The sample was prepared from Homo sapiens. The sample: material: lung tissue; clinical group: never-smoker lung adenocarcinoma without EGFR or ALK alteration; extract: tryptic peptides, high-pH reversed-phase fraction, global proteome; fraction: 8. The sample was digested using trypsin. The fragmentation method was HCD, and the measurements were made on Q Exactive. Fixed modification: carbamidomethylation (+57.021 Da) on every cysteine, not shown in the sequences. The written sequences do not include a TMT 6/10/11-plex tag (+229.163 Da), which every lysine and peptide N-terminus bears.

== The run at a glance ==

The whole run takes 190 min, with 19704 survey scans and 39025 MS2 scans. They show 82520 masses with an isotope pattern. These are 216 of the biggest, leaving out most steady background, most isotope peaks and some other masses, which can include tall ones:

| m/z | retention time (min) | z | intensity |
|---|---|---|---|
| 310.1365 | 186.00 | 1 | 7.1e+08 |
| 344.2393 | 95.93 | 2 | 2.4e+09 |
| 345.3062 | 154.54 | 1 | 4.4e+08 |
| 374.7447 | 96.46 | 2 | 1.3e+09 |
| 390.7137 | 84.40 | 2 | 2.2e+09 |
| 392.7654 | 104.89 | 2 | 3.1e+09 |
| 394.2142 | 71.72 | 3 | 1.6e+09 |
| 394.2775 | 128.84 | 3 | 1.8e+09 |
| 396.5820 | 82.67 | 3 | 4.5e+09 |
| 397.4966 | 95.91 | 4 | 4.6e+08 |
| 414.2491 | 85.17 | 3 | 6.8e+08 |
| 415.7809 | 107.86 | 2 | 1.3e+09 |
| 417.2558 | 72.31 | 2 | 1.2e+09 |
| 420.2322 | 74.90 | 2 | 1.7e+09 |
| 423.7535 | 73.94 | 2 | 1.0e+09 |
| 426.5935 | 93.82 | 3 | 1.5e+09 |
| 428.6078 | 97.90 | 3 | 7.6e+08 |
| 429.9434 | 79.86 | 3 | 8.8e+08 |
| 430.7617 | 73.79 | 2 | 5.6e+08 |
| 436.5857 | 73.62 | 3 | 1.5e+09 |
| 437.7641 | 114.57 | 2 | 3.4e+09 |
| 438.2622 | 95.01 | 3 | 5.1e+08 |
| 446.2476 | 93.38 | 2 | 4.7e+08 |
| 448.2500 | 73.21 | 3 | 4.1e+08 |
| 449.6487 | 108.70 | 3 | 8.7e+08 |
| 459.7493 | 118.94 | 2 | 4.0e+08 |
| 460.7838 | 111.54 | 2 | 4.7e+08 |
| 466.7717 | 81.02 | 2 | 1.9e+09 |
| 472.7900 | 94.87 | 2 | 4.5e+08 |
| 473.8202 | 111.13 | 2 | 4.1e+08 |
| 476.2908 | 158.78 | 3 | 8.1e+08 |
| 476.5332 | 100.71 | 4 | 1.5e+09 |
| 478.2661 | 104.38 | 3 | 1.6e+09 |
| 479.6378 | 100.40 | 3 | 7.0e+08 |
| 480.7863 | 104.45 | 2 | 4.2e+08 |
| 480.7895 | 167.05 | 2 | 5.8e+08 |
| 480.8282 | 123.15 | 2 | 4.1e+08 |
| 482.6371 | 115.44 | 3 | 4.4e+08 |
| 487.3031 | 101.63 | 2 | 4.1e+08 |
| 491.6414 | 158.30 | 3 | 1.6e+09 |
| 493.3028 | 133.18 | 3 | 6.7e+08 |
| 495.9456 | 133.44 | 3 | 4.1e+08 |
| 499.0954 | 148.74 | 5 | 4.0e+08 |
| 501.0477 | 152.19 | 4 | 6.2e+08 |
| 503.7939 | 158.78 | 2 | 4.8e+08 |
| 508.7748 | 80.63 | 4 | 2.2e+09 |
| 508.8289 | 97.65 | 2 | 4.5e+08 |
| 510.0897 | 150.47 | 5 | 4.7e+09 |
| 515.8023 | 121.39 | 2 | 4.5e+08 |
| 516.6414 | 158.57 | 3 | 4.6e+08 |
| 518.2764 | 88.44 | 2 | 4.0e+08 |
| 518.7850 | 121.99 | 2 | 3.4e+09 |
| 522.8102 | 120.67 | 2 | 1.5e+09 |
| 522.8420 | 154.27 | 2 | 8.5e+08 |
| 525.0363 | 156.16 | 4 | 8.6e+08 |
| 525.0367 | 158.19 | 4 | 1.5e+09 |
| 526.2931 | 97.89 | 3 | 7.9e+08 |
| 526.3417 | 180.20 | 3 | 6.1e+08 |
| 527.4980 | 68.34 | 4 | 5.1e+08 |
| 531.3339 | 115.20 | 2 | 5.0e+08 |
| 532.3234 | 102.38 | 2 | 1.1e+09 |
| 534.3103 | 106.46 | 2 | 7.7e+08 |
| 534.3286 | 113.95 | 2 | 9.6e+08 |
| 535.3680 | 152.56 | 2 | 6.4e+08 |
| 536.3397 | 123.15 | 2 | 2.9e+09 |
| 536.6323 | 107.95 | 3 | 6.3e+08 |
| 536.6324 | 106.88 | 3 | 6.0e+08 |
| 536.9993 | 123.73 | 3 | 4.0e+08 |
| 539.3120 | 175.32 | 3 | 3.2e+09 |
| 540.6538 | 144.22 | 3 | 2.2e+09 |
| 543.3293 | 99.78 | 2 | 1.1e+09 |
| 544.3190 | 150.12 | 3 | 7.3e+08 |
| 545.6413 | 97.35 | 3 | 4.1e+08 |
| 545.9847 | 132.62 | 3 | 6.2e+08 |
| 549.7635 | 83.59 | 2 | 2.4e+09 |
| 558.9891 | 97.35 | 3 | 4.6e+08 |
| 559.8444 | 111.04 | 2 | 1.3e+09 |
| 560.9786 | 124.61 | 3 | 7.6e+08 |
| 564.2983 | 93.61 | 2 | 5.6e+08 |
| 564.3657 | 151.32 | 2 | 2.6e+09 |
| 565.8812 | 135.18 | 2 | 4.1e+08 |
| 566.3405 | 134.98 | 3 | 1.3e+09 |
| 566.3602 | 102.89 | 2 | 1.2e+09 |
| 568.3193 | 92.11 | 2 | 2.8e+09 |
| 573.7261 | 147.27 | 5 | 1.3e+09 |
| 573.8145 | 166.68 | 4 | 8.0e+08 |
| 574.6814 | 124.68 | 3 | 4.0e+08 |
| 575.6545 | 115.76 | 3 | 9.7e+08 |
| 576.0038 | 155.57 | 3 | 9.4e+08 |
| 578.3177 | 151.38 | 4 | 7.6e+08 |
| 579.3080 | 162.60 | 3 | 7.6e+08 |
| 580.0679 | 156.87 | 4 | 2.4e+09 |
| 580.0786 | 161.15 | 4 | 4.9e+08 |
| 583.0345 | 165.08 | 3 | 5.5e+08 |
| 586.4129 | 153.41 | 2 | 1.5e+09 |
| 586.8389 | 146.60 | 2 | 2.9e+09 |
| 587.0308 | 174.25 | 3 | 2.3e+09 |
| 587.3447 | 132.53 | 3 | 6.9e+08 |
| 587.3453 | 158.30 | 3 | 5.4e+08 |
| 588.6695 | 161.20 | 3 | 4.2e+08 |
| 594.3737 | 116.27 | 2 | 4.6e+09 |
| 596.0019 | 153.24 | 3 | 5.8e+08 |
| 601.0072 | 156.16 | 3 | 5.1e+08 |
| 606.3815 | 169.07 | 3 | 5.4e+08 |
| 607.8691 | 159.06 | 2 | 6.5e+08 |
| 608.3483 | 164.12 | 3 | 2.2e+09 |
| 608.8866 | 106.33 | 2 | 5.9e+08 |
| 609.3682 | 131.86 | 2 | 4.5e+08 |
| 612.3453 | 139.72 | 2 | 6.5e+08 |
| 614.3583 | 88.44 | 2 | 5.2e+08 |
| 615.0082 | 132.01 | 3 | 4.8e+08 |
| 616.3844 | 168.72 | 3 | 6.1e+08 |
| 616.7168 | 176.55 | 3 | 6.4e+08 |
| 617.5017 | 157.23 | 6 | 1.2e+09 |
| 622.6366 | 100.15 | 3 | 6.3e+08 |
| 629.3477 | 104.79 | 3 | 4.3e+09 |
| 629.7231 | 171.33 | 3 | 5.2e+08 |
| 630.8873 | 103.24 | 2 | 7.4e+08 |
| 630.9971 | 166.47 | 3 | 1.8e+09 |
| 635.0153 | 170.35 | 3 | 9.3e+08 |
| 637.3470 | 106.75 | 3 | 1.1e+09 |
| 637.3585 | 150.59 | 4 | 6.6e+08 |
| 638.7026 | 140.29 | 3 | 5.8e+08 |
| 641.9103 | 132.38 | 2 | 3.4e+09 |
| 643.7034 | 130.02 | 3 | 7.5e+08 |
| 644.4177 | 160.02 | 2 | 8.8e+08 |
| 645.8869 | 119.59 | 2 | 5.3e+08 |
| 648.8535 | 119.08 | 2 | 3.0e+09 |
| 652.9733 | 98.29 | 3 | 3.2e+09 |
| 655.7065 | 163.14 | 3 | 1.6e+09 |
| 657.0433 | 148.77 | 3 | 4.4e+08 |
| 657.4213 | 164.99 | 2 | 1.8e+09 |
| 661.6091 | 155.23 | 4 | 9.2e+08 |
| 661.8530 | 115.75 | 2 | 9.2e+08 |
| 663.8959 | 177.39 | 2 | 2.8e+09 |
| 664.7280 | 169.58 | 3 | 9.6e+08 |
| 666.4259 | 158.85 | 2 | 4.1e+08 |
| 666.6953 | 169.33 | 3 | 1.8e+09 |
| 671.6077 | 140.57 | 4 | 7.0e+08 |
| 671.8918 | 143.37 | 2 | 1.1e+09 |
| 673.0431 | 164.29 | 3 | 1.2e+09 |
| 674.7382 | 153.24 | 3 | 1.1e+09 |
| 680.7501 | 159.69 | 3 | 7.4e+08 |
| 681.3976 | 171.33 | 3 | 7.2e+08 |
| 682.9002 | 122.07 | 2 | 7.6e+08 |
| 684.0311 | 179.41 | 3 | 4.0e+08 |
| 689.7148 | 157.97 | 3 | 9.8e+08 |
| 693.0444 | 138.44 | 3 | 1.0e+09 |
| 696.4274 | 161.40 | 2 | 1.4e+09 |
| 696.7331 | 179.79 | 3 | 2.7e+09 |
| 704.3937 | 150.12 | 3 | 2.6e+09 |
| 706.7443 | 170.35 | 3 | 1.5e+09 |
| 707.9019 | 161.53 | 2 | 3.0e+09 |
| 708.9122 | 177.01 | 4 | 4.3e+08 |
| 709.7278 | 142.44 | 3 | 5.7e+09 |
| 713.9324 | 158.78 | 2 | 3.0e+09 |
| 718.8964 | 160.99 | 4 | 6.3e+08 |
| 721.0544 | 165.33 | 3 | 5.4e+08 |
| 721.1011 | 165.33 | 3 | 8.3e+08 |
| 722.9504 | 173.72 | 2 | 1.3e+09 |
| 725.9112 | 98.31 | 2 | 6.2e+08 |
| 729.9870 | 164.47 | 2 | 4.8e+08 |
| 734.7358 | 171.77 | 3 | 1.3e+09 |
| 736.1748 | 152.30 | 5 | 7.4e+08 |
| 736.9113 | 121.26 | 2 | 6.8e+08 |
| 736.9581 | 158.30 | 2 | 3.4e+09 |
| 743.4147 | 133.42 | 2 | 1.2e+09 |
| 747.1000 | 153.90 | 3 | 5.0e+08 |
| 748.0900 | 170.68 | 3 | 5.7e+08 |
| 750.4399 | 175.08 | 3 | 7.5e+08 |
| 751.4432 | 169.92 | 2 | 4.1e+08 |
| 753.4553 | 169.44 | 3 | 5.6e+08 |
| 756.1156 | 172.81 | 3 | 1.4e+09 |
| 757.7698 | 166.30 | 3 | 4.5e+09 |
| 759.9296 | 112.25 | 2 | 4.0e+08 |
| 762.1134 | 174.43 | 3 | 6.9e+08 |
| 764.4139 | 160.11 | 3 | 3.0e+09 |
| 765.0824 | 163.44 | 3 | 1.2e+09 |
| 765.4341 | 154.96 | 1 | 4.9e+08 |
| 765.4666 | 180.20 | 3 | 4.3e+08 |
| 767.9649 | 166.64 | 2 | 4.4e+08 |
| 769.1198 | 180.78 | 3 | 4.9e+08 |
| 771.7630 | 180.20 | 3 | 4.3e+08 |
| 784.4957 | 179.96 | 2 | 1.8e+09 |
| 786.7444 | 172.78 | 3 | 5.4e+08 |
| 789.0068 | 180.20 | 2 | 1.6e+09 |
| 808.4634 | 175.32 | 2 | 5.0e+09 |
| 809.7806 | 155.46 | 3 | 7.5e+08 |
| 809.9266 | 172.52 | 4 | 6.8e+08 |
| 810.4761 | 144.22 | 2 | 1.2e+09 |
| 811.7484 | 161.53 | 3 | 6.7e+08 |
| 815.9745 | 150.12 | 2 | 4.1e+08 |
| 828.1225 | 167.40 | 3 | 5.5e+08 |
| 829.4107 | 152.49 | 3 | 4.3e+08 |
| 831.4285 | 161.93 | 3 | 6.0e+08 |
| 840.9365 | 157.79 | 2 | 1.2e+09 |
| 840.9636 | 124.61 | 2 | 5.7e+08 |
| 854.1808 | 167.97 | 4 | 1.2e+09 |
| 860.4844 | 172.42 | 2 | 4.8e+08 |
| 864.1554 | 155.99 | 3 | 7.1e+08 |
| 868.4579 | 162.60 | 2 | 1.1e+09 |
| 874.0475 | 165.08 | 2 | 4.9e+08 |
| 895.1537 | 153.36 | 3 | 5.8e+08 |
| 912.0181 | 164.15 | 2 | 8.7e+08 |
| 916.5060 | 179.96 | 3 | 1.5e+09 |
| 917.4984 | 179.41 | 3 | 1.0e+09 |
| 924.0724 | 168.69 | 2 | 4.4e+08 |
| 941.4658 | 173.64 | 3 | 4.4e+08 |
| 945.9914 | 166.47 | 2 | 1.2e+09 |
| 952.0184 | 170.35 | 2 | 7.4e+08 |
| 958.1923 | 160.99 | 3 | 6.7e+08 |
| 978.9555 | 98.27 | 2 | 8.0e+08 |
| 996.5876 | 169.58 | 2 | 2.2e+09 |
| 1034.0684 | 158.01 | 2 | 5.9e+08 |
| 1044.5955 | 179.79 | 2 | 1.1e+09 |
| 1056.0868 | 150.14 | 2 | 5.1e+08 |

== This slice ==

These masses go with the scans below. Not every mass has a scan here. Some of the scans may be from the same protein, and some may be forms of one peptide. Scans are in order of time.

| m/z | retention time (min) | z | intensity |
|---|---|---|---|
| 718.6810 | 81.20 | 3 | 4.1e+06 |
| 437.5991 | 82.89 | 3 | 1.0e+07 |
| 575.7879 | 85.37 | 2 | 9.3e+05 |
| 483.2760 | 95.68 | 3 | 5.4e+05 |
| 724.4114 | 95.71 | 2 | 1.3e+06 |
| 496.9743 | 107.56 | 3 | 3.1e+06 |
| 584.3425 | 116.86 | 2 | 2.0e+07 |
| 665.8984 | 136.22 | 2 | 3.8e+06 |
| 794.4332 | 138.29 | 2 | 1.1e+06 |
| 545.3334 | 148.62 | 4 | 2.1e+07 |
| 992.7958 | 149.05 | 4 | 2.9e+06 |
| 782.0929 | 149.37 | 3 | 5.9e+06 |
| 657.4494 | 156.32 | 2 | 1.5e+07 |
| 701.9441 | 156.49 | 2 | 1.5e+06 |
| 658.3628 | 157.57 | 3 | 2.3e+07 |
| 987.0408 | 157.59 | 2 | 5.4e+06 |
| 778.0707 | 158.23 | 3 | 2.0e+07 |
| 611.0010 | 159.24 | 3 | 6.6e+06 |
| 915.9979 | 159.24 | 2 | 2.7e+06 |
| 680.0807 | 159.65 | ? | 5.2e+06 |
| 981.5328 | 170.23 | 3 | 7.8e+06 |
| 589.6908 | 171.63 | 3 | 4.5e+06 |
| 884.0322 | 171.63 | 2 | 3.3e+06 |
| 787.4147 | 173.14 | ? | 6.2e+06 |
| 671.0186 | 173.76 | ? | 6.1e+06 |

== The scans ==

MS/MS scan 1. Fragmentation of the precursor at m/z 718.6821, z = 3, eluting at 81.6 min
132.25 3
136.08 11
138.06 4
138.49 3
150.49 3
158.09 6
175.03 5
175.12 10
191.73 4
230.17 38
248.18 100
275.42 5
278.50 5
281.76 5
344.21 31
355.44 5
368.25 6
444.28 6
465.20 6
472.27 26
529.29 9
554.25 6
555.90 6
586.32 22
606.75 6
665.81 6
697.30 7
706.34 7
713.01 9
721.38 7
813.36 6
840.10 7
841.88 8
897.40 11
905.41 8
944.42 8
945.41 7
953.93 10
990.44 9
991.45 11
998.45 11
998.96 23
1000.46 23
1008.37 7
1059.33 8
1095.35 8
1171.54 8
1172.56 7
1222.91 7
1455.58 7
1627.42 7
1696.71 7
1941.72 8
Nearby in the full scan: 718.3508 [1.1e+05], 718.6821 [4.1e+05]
Marked peaks: none made
Interpretation: unassigned

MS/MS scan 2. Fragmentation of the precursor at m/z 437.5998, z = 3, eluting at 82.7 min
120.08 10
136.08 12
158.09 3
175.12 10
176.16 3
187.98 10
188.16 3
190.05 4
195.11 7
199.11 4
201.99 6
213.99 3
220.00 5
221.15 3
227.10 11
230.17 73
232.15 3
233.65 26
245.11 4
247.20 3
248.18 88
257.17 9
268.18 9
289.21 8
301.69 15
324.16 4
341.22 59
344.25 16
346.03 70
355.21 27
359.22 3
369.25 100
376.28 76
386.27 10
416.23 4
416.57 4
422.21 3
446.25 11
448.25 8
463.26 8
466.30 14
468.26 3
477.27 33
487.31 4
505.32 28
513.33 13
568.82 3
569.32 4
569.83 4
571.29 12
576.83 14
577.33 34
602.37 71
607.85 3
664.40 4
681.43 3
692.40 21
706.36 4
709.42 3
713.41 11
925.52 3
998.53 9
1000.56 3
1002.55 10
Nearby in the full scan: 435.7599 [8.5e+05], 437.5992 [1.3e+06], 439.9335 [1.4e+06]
Marked peaks: whole tag (230.17), b2-NH3++ (233.65), y3++ (301.69), internal PPE (324.16), b4++ (355.21), y1 (376.28), b1 (386.27), y6++ (463.26), b2-NH3 (466.30), b6++ (468.26), y2-H2O (487.31), y2 (505.32), y3 (602.37), a4 (681.43), b4-NH3 (692.40), b4 (709.42), y4-H2O (713.41), y6 (925.52)
Interpretation: RPPEPEK
Assignment confidence: fairly high, 95%
Protein: Formin-like protein 1 (FMNL1, O95466)

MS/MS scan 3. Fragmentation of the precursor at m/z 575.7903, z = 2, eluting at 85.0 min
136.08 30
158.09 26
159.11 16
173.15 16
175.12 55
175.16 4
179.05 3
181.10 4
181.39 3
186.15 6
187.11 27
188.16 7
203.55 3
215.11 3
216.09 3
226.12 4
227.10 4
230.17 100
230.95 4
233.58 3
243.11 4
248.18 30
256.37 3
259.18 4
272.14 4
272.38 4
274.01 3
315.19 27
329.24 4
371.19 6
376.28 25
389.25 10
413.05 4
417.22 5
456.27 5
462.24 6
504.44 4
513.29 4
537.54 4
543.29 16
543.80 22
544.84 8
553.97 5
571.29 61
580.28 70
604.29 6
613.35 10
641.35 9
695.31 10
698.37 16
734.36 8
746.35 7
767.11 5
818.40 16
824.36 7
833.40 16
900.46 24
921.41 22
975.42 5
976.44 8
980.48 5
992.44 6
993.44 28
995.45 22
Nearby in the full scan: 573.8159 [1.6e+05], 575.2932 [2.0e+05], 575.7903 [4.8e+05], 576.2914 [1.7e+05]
Marked peaks: imm. Y (136.08), y1-NH3 (158.09), y1 (175.12), y2-NH3 (215.11), whole tag (230.17), internal QGG (243.11), y3-NH3 (272.14), y4 (417.22), b2 (456.27), a3 (543.29), b3 (571.29), y5 (580.28), y6 (695.31), b4 (734.36), y7 (824.36)
Interpretation: PEDYQGGR
Assignment confidence: high, 98%
Protein: Protein disulfide-isomerase A6 (PDIA6, Q15084)

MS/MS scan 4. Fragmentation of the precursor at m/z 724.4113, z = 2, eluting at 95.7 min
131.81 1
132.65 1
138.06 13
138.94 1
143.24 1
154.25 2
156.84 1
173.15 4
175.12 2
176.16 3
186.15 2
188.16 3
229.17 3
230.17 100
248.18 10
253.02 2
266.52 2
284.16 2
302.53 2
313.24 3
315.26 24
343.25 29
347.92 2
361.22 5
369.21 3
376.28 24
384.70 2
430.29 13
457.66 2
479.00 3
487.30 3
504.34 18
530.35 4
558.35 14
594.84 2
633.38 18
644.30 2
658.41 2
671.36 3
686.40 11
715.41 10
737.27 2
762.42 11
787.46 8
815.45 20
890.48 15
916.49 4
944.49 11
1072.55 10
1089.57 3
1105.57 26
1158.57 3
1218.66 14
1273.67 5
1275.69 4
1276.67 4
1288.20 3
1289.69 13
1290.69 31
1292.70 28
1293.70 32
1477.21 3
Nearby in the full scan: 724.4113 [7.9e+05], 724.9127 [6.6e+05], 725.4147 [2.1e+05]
Marked peaks: whole tag (230.17), a1 (315.26), b1 (343.25), y1 (376.28), b2 (430.29), y2-NH3 (487.30), y2 (504.34), a3 (530.35), b3 (558.35), y3 (633.38), a4 (658.41), b4 (686.40), precursor-H2O++ (715.41), y4 (762.42), a5 (787.46), b5 (815.45), y5 (890.48), a6 (916.49), b6 (944.49), b7 (1072.55), y7 (1105.57)
Interpretation: LSQQEEQK
Assignment confidence: high, 99%
Protein: Lysine-specific demethylase PHF2 (PHF2, O75151)

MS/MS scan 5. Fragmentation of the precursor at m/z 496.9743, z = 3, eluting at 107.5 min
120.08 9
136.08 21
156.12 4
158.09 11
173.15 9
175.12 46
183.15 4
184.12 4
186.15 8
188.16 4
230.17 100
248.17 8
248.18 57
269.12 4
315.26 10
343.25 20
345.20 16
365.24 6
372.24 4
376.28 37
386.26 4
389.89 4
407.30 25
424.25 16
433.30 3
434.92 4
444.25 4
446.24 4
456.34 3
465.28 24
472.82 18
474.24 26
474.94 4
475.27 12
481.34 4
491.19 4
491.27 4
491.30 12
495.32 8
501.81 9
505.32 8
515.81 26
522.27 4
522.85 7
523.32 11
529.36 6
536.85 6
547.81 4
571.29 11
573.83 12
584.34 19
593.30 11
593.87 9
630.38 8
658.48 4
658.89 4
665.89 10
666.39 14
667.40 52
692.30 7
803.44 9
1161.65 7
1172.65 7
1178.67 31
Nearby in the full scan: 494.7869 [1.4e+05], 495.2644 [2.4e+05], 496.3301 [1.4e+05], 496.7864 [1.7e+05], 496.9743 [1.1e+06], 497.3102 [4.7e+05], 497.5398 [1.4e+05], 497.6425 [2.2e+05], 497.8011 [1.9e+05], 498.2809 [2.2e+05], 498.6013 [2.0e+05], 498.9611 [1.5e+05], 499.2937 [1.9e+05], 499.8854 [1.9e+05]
Marked peaks: y1-NH3 (158.09), y1 (175.12), whole tag (230.17), a1 (315.26), b1 (343.25), y6+++ (345.20), b3++ (407.30), b2 (456.34), b4++ (472.82), precursor-NH3+++ (491.30), b5++ (536.85), y7++ (573.83), b6++ (593.87)
Interpretation: LLKMQNQR
Assignment confidence: high, 98%
Protein: Ferritin light chain (FTL, P02792)

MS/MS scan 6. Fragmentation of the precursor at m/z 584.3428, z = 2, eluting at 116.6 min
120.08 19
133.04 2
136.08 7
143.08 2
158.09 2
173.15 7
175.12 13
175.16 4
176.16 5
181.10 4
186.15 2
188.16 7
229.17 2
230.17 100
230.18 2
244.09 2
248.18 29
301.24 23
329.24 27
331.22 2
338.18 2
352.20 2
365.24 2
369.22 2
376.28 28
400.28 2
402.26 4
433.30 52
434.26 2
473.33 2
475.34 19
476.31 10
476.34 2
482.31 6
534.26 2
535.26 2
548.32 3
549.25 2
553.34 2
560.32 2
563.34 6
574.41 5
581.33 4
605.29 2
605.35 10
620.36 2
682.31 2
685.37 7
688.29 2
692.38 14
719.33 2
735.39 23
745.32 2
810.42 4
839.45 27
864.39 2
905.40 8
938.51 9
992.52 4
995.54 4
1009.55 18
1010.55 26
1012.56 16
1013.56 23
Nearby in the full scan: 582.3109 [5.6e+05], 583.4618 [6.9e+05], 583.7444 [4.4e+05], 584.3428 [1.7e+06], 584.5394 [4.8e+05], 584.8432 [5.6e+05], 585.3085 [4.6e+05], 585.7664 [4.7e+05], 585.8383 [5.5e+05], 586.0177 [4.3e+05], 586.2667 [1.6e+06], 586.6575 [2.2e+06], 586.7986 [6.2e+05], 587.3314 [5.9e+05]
Marked peaks: imm. F (120.08), whole tag (230.17), a1 (301.24), b1 (329.24), y5-NH3++ (338.18), y1 (376.28), y2 (433.30), b2 (476.31), y3 (548.32), b3 (563.34), y4 (605.35), b4 (620.36), y5 (692.38), b5 (735.39), y6 (839.45)
Interpretation: VFSGDGK
Assignment confidence: high, 99%
Protein: Complement component C7 (C7, P10643)

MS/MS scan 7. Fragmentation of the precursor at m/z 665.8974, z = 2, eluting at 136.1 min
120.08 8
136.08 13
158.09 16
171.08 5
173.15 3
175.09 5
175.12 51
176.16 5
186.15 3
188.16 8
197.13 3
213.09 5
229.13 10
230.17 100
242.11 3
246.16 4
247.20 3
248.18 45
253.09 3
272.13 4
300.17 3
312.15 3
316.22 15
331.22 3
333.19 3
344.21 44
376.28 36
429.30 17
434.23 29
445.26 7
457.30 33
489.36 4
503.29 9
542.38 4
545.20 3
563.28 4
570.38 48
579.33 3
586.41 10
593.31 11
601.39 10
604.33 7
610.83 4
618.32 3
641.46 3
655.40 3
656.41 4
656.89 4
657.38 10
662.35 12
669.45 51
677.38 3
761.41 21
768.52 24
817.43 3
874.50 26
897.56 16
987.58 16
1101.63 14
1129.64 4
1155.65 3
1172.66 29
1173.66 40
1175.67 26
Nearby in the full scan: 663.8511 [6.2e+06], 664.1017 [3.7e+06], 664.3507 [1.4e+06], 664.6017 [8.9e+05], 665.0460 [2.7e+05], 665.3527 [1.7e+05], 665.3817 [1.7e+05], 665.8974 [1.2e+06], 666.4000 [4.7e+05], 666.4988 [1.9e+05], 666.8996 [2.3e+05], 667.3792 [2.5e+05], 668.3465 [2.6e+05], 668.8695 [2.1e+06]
Marked peaks: y1-NH3 (158.09), y1 (175.12), y2-NH3 (229.13), whole tag (230.17), y2 (246.16), a1 (316.22), y3 (333.19), b1 (344.21), a2 (429.30), y4 (434.23), b2 (457.30), a3 (542.38), y5 (563.28), b3 (570.38), a4 (641.46), precursor-H2O++ (656.89), precursor-NH3++ (657.38), y6 (662.35), b4 (669.45), y7 (761.41), b5 (768.52), y8 (874.50), b6 (897.56), y9 (987.58)
Interpretation: NLLVVETSAR
Assignment confidence: high, 99%
Protein: Rho GTPase-activating protein 5 (ARHGAP5, Q13017)

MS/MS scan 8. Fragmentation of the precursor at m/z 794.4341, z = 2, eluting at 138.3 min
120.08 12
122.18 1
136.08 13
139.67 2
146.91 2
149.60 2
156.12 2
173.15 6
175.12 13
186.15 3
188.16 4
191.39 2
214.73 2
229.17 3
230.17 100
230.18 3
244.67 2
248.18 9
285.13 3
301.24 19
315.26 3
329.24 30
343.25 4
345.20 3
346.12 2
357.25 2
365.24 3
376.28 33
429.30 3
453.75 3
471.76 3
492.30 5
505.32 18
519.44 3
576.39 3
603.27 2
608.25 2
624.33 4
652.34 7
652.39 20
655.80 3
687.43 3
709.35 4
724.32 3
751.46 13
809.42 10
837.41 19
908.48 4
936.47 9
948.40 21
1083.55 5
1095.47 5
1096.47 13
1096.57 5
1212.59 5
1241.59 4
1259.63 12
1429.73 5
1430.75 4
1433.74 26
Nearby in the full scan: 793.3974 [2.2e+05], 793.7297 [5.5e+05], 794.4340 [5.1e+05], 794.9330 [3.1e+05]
Marked peaks: imm. F (120.08), imm. Y (136.08), whole tag (230.17), a1 (301.24), b1 (329.24), internal CGQ (346.12), y1 (376.28), b2 (492.30), y2 (505.32), a3 (624.33), b3 (652.34), y3 (652.39), b4 (709.35), y4 (751.46), a5 (809.42), b5 (837.41), a6 (908.48), b6 (936.47), b7 (1083.55), y7 (1096.57), b8 (1212.59), y8 (1259.63)
Interpretation: VYCGQVFEK
Assignment confidence: high, 99%
Protein: Large ribosomal subunit protein eL20 (RPL18A, Q02543)

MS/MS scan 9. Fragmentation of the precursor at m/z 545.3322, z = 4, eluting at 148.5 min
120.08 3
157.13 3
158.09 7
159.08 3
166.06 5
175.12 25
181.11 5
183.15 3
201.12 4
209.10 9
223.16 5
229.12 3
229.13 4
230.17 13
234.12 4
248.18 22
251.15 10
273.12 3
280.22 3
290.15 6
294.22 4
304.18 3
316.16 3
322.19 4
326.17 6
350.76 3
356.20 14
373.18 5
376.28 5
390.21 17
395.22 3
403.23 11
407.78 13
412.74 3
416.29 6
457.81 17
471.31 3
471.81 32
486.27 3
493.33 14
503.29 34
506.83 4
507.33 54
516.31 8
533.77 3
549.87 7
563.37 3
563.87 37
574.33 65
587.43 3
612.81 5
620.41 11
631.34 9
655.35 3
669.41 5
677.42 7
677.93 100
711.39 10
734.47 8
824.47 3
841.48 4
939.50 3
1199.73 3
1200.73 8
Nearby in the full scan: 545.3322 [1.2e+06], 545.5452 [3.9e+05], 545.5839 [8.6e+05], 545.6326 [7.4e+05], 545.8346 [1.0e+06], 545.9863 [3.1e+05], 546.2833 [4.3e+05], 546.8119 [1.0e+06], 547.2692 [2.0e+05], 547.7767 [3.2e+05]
Marked peaks: y1-NH3 (158.09), internal SA (159.08), y1 (175.12), internal HA-CO (181.11), internal LD-CO (201.12), internal HA (209.10), internal LH-CO (223.16), internal LD (229.12), y2-NH3 (229.13), whole tag (230.17), internal LH (251.15), b1++ (294.22), y3-NH3 (316.16), internal LHA (322.19), b2++ (350.76), y7++ (356.20), y4-NH3 (373.18), y4 (390.21), b3++ (407.78), y8++ (412.74), b4++ (471.81), y5-NH3 (486.27), y5 (503.29), b5++ (507.33), b6++ (563.87), y6 (574.33), b1 (587.43), b7++ (620.41), b8-NH3++ (669.41), b8++ (677.93), y7 (711.39), b9++ (734.47), y8 (824.47), y9 (939.50)
Interpretation: KLNQALLDLHALGSAR
Assignment confidence: high, 99%
Protein: Ferritin light chain (FTL, P02792)

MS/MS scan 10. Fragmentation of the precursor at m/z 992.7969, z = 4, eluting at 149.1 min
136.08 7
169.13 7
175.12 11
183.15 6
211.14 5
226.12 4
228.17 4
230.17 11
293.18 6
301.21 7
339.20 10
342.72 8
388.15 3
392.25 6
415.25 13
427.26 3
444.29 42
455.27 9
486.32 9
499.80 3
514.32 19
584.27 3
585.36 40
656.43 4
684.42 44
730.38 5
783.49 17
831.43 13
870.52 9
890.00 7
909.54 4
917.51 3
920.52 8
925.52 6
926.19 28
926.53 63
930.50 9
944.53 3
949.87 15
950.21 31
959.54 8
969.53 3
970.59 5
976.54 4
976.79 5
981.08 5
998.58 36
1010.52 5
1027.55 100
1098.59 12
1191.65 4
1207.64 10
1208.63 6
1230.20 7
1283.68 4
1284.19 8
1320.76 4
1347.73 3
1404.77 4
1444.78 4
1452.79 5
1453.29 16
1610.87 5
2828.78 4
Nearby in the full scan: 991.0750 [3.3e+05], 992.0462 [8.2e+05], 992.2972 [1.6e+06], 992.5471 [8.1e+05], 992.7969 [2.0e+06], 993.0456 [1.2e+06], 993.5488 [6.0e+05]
Marked peaks: imm. Y (136.08), y1 (175.12), internal PL-CO (183.15), internal PL (211.14), internal GAP (226.12), whole tag (230.17), b1 (301.21), internal PLQ (339.20), internal TGND (388.15), b2 (415.25), y4-NH3 (427.26), y4 (444.29), a3 (486.32), b3 (514.32), internal PVTGND (584.27), b4 (585.36), a5 (656.43), b5 (684.42), y7 (730.38), b6 (783.49), y8 (831.43), b7 (870.52), b8-H2O (909.54), y9 (930.50), a9 (970.59), b18++ (981.08), b9 (998.58), y10-NH3 (1010.52), y10 (1027.55), y11 (1098.59), b23++ (1230.20)
Interpretation: ANVAVVSGAPLQGQLVARPSSINYM(ox)VAPVTGNDVGIR selected as M+2
Assignment confidence: fairly high, 90%
Protein: Syntenin-1 (SDCBP, O00560)

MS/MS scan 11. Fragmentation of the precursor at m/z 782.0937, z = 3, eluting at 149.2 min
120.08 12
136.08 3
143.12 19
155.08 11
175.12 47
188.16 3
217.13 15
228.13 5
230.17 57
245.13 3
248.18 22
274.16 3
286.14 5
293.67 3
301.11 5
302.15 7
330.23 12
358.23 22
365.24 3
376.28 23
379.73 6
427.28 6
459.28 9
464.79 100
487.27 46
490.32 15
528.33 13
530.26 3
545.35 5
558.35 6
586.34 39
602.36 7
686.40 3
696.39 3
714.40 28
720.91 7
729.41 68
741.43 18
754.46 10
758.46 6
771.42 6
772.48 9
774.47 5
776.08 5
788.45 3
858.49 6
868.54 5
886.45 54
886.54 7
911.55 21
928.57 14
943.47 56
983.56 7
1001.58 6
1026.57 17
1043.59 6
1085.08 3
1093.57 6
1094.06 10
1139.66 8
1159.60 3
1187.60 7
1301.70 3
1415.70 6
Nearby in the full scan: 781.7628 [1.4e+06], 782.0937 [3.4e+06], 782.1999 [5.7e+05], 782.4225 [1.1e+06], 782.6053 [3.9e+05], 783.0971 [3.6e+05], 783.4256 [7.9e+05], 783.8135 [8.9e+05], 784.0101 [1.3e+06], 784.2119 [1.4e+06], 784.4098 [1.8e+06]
Marked peaks: imm. F (120.08), internal GP (155.08), y1 (175.12), internal PF-CO (217.13), internal VQ (228.13), whole tag (230.17), internal PF (245.13), internal LDG (286.14), internal QGD (301.11), internal GPF (302.15), a1 (330.23), b1 (358.23), y6++ (379.73), y3-NH3 (427.28), a2 (459.28), y8++ (464.79), b2 (487.27), y4-NH3 (528.33), internal PFLDG (530.26), y4 (545.35), a3 (558.35), b3 (586.34), a4 (686.40), b4-H2O (696.39), b4 (714.40), y13-NH3++ (720.91), y13++ (729.41), y6-NH3 (741.43), y6 (758.46), b5 (771.42), precursor-NH3+++ (776.08), b6 (886.45), y8-NH3 (911.55), y8 (928.57), b7 (943.47), y9-NH3 (1026.57), y9 (1043.59), b18++ (1085.08), y10-NH3 (1139.66), a9 (1159.60), b9 (1187.60), b11 (1415.70)
Interpretation: QEVQGDGPFLDGINVTIRR selected as M+1
Assignment confidence: high, 99%
Protein: Ubiquitin-protein ligase E3C (UBE3C, Q15386)

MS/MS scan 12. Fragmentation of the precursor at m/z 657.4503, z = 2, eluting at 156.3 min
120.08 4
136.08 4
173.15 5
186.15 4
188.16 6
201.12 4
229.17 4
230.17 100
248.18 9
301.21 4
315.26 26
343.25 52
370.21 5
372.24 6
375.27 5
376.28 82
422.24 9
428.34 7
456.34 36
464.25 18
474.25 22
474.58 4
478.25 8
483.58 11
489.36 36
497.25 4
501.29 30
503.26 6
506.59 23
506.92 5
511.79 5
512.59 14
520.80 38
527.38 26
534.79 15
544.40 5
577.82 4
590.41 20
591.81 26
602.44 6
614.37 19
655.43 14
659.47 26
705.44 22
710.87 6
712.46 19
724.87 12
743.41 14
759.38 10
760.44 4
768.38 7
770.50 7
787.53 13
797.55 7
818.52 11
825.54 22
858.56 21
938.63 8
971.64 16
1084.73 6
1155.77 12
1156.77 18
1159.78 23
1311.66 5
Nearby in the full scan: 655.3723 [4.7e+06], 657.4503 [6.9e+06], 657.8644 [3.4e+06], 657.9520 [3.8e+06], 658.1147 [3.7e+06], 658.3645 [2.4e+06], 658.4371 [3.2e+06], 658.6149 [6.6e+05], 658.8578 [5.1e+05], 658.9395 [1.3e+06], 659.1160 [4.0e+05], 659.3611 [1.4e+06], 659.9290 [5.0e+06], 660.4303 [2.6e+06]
Marked peaks: whole tag (230.17), a1 (315.26), b1 (343.25), internal LAQG (370.21), y1 (376.28), a2 (428.34), b2 (456.34), y2 (489.36), b3 (527.38), y3 (602.44), b4 (655.43), y4 (659.47), b5 (712.46), y5-NH3 (770.50), y5 (787.53), a6 (797.55), b6 (825.54), y6 (858.56), b7 (938.63), y7 (971.64)
Interpretation: LLAQGLIK
Assignment confidence: low, 50%
Not ruled out: IIAQGLIK (low, 50%)
Protein: Leucine--tRNA ligase, mitochondrial (LARS2, Q15031) (or a close relative)

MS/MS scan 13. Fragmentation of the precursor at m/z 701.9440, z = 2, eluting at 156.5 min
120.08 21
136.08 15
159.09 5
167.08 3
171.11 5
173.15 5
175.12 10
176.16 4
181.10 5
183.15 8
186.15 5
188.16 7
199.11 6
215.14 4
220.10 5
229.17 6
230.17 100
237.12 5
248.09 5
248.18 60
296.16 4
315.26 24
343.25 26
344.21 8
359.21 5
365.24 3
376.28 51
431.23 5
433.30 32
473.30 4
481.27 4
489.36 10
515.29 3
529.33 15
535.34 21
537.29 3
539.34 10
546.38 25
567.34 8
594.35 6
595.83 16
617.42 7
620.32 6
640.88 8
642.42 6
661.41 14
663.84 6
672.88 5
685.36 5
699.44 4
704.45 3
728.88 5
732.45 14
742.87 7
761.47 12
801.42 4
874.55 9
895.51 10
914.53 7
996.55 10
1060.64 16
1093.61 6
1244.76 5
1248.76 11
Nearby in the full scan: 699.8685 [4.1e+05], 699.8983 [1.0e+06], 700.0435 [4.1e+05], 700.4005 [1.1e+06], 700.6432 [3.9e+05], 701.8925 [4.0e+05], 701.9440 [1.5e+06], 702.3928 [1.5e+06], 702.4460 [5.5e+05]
Marked peaks: imm. W (159.09), whole tag (230.17), a1 (315.26), b1 (343.25), y4-NH3++ (344.21), y1 (376.28), y2 (489.36), b2 (529.33), y3 (617.42), b3 (642.42), b4 (699.44), y4 (704.45), y5 (761.47), y6 (874.55), b6 (914.53), y7 (1060.64)
Interpretation: IWLGSQIK
Assignment confidence: high, 99%
Protein: Protein FAM98B (FAM98B, Q52LJ0)

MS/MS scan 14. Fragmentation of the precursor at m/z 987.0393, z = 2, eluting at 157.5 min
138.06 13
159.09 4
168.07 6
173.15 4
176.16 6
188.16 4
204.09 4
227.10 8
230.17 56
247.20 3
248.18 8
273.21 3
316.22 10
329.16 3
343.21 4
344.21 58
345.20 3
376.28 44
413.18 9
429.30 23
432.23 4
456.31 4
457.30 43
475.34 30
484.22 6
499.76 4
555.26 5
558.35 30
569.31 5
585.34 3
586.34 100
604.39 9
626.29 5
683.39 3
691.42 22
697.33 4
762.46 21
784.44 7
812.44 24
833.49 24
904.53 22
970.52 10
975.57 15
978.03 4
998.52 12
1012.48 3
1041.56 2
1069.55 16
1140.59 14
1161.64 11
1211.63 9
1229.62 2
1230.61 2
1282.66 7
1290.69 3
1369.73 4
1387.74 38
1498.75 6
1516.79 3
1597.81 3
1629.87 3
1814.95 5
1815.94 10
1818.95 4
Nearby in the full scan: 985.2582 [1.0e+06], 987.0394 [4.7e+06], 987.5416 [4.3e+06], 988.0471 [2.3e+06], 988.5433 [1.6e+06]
Marked peaks: imm. W (159.09), internal EP (227.10), whole tag (230.17), a1 (316.22), internal WAA (329.16), b1 (344.21), y1 (376.28), internal PEW (413.18), a2 (429.30), b2 (457.30), y2 (475.34), internal PEWA (484.22), internal PEWAA (555.26), a3 (558.35), b3-NH3 (569.31), b3 (586.34), y3 (604.39), internal PEWAAA (626.29), b4 (683.39), y4 (691.42), y5 (762.46), a5 (784.44), b5 (812.44), y6 (833.49), y7 (904.53), a6 (970.52), y8 (975.57), precursor-H2O++ (978.03), b6 (998.52), a7 (1041.56), b7 (1069.55), b8 (1140.59), y9 (1161.64), b9 (1211.63), b10 (1282.66), y10 (1290.69), y11-H2O (1369.73), y11 (1387.74), b12 (1498.75), y12 (1516.79), b13 (1597.81), y13 (1629.87)
Interpretation: NLEPEWAAAASEVK
Assignment confidence: high, 99%
Protein: Protein disulfide-isomerase A6 (PDIA6, Q15084)

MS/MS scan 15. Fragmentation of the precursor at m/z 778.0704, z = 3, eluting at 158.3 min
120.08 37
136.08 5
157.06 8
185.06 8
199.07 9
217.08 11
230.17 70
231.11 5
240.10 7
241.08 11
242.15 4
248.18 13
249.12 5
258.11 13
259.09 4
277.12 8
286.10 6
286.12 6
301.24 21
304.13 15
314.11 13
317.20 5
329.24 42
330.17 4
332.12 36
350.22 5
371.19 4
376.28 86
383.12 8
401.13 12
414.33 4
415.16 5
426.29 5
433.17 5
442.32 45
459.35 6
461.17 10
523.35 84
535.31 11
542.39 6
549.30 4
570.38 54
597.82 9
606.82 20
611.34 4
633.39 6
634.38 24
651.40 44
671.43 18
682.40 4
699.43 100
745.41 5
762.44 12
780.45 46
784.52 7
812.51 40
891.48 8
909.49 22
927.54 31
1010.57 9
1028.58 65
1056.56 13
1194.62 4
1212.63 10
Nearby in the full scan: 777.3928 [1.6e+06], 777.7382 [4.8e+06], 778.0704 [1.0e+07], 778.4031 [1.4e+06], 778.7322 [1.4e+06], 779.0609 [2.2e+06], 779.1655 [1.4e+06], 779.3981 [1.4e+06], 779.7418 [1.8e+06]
Marked peaks: imm. F (120.08), whole tag (230.17), internal QE-H2O (240.10), internal EE-H2O (241.08), internal LQ (242.15), internal FE-CO (249.12), internal QE (258.11), internal EE (259.09), internal FE (277.12), a1 (301.24), b1 (329.24), internal LQE (371.19), y1 (376.28), a2 (414.33), b2 (442.32), y2 (523.35), a3 (542.39), b3 (570.38), y3-H2O (633.39), y3-NH3 (634.38), y3 (651.40), a4 (671.43), b4-NH3 (682.40), b4 (699.43), y4-H2O (762.44), y4 (780.45), a5 (784.52), b5 (812.51), y5-H2O (891.48), y5 (909.49), b6 (927.54), b7-CH4SO (1010.57), y6 (1056.56), b9-CH4SO (1212.63)
Interpretation: VLQELDM(ox)SDFEEQFK
Assignment confidence: fairly high, 90%
Protein: Formin-like protein 1 (FMNL1, O95466)

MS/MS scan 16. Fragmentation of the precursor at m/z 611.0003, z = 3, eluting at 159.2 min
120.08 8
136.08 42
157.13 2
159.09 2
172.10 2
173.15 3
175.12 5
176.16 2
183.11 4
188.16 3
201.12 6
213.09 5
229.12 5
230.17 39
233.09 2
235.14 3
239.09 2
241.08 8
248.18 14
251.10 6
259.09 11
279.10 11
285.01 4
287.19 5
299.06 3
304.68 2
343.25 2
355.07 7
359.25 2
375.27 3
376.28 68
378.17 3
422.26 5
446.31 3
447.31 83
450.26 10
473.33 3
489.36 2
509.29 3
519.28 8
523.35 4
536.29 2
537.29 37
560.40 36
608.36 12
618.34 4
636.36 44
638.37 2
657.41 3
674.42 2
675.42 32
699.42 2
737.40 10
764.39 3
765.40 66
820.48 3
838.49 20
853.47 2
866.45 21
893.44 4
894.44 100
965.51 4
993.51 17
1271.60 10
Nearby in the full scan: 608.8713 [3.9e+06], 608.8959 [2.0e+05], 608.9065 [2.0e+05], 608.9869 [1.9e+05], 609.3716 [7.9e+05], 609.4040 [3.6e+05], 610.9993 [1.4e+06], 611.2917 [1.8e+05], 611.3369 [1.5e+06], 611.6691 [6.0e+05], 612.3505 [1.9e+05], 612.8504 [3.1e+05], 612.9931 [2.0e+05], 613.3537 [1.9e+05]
Marked peaks: imm. Y (136.08), internal VE-CO (201.12), internal VE (229.12), whole tag (230.17), internal YS-H2O (233.09), internal EE-H2O (241.08), internal YS (251.10), internal EE (259.09), internal YD (279.10), b1 (287.19), y1-NH3 (359.25), y1 (376.28), internal VYD (378.17), a2 (422.26), y2 (447.31), b2 (450.26), a3 (509.29), b3-H2O (519.28), b3 (537.29), y3 (560.40), a4 (608.36), b4-H2O (618.34), b4 (636.36), y4-H2O (657.41), y4 (675.42), a5 (737.40), y11-NH3++ (764.39), b5 (765.40), y5-H2O (820.48), y5 (838.49), a6 (866.45), b6 (894.44), a7 (965.51), b7 (993.51), b9 (1271.60)
Interpretation: GYSVEEVYDLAK
Assignment confidence: high, 99%
Protein: Zinc finger protein 638 (ZNF638, Q14966)

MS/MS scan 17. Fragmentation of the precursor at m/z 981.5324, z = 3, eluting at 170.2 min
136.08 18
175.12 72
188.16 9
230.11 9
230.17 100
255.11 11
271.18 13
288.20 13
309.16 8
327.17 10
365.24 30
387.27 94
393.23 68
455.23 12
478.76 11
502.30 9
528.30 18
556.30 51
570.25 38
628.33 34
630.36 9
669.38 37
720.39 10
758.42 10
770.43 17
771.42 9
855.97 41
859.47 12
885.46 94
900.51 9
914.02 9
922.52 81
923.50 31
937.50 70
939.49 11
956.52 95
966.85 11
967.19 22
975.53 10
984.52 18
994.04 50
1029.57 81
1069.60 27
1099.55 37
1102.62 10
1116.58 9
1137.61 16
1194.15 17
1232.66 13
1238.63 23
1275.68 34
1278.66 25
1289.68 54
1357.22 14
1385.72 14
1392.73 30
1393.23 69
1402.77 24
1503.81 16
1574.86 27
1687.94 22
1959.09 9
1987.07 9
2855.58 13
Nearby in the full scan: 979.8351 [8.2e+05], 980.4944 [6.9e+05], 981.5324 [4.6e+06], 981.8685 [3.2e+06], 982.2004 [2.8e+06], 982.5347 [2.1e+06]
Marked peaks: imm. Y (136.08), y1 (175.12), internal TQ (230.11), whole tag (230.17), y2-NH3 (271.18), y2 (288.20), internal PTQ-H2O (309.16), internal PTQ (327.17), a1 (365.24), y3 (387.27), b1 (393.23), internal PTQQ (455.23), y8++ (478.76), y4 (502.30), a2 (528.30), b2 (556.30), internal PTQQD (570.25), b8++ (628.33), y5 (630.36), b3 (669.38), b10++ (720.39), y6 (758.42), b4 (770.43), b13++ (855.97), y7 (859.47), b5 (885.46), y16-NH3++ (914.02), y16++ (922.52), b14++ (937.50), y8-NH3 (939.49), y8 (956.52), precursor-H2O+++ (975.53), b6 (984.52), b15++ (994.04), y18++ (1029.57), y9 (1069.60), b7 (1099.55), y20++ (1137.61), y21++ (1194.15), y10 (1232.66), b8-NH3 (1238.63), y22++ (1275.68), b20++ (1278.66), y11 (1289.68), y12 (1402.77), y13 (1503.81), y14 (1574.86), y15 (1687.94), a15 (1959.09), b15 (1987.07)
Interpretation: YYLTDVDRIATLGYLPTQQDVLR
Assignment confidence: high, 99%
Protein: Guanine nucleotide-binding protein subunit alpha-11 (GNA11, P29992)

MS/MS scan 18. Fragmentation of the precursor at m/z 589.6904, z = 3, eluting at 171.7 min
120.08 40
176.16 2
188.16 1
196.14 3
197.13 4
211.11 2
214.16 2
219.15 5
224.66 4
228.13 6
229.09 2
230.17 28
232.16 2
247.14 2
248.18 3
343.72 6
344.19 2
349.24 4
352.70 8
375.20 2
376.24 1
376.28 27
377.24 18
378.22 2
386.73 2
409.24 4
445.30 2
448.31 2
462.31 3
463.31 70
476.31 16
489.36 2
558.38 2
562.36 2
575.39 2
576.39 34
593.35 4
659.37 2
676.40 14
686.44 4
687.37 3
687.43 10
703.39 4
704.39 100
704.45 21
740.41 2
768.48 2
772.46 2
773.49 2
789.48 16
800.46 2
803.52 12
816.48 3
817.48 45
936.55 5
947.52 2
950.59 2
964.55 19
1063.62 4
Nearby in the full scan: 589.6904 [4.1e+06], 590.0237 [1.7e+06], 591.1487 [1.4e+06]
Marked peaks: imm. F (120.08), internal FV-CO (219.15), internal NL (228.13), internal NN (229.09), whole tag (230.17), y2++ (232.16), internal FV (247.14), y4-H2O++ (343.72), a1 (349.24), internal NLF (375.20), y1 (376.28), b1 (377.24), y2-H2O (445.30), a2 (448.31), y2 (463.31), b2 (476.31), y3-H2O (558.38), a3 (562.36), y3 (576.39), a4 (676.40), y4-H2O (686.44), b4-NH3 (687.37), y4-NH3 (687.43), b4 (704.39), y4 (704.45), a5 (789.48), b5-NH3 (800.46), y5 (803.52), b5 (817.48), a6 (936.55), b6-NH3 (947.52), y6 (950.59), b6 (964.55), b7 (1063.62)
Interpretation: FVNNLFVQLSK
Assignment confidence: high, 99%
Protein: Rho GTPase-activating protein 5 (ARHGAP5, Q13017)

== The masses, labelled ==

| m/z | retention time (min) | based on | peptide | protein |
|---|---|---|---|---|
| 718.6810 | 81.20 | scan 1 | unassigned | - |
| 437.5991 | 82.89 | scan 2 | RPPEPEK | FMNL1 |
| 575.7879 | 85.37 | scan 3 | PEDYQGGR | PDIA6 |
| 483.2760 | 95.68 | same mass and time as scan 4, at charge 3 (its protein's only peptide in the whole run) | LSQQEEQK | PHF2 (rests on one peptide) |
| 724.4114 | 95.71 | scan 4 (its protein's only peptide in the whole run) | LSQQEEQK | PHF2 (rests on one peptide) |
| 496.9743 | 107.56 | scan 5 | LLKMQNQR | FTL |
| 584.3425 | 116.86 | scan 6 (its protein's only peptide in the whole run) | VFSGDGK | C7 (rests on one peptide) |
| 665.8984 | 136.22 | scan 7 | NLLVVETSAR | ARHGAP5 |
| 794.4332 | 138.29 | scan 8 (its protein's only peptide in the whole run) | VYCGQVFEK | RPL18A (rests on one peptide) |
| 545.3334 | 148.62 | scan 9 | KLNQALLDLHALGSAR | FTL |
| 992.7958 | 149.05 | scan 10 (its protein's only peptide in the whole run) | ANVAVVSGAPLQGQLVARPSSINYM(ox)VAPVTGNDVGIR selected as M+2 | SDCBP (rests on one peptide) |
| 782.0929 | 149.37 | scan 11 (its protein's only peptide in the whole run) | QEVQGDGPFLDGINVTIRR selected as M+1 | UBE3C (rests on one peptide) |
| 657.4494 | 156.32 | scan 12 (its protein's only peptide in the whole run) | LLAQGLIK (I or L uncertain) | LARS2 (or a close relative) (rests on one peptide) |
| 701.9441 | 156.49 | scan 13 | IWLGSQIK | FAM98B |
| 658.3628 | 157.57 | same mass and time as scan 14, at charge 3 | NLEPEWAAAASEVK | PDIA6 |
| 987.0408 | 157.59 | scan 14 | NLEPEWAAAASEVK | PDIA6 |
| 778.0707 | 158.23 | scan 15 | VLQELDM(ox)SDFEEQFK | FMNL1 |
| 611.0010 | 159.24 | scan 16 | GYSVEEVYDLAK | ZNF638 |
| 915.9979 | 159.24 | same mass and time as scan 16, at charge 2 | GYSVEEVYDLAK | ZNF638 |
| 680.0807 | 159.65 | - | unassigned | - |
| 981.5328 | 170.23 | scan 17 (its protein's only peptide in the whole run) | YYLTDVDRIATLGYLPTQQDVLR | GNA11 (rests on one peptide) |
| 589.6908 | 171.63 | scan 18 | FVNNLFVQLSK | ARHGAP5 |
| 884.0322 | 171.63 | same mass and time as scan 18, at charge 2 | FVNNLFVQLSK | ARHGAP5 |
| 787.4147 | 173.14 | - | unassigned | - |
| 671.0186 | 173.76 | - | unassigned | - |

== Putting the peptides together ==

- Scans 2 and 15: 2 peptides of Formin-like protein 1 (FMNL1, O95466). These scans cover residues 458-464 and 668-682 of its 1100 residues.
- Scans 3 and 14: 2 peptides of Protein disulfide-isomerase A6 (PDIA6, Q15084). These scans cover residues 111-118 and 195-208 of its 440 residues.
- Scans 5 and 9: 2 peptides of Ferritin light chain (FTL, P02792). These scans cover residues 66-73 and 106-121 of its 175 residues.
- Scans 7 and 18: 2 peptides of Rho GTPase-activating protein 5 (ARHGAP5, Q13017). These scans cover residues 179-189 and 221-230 of its 1502 residues.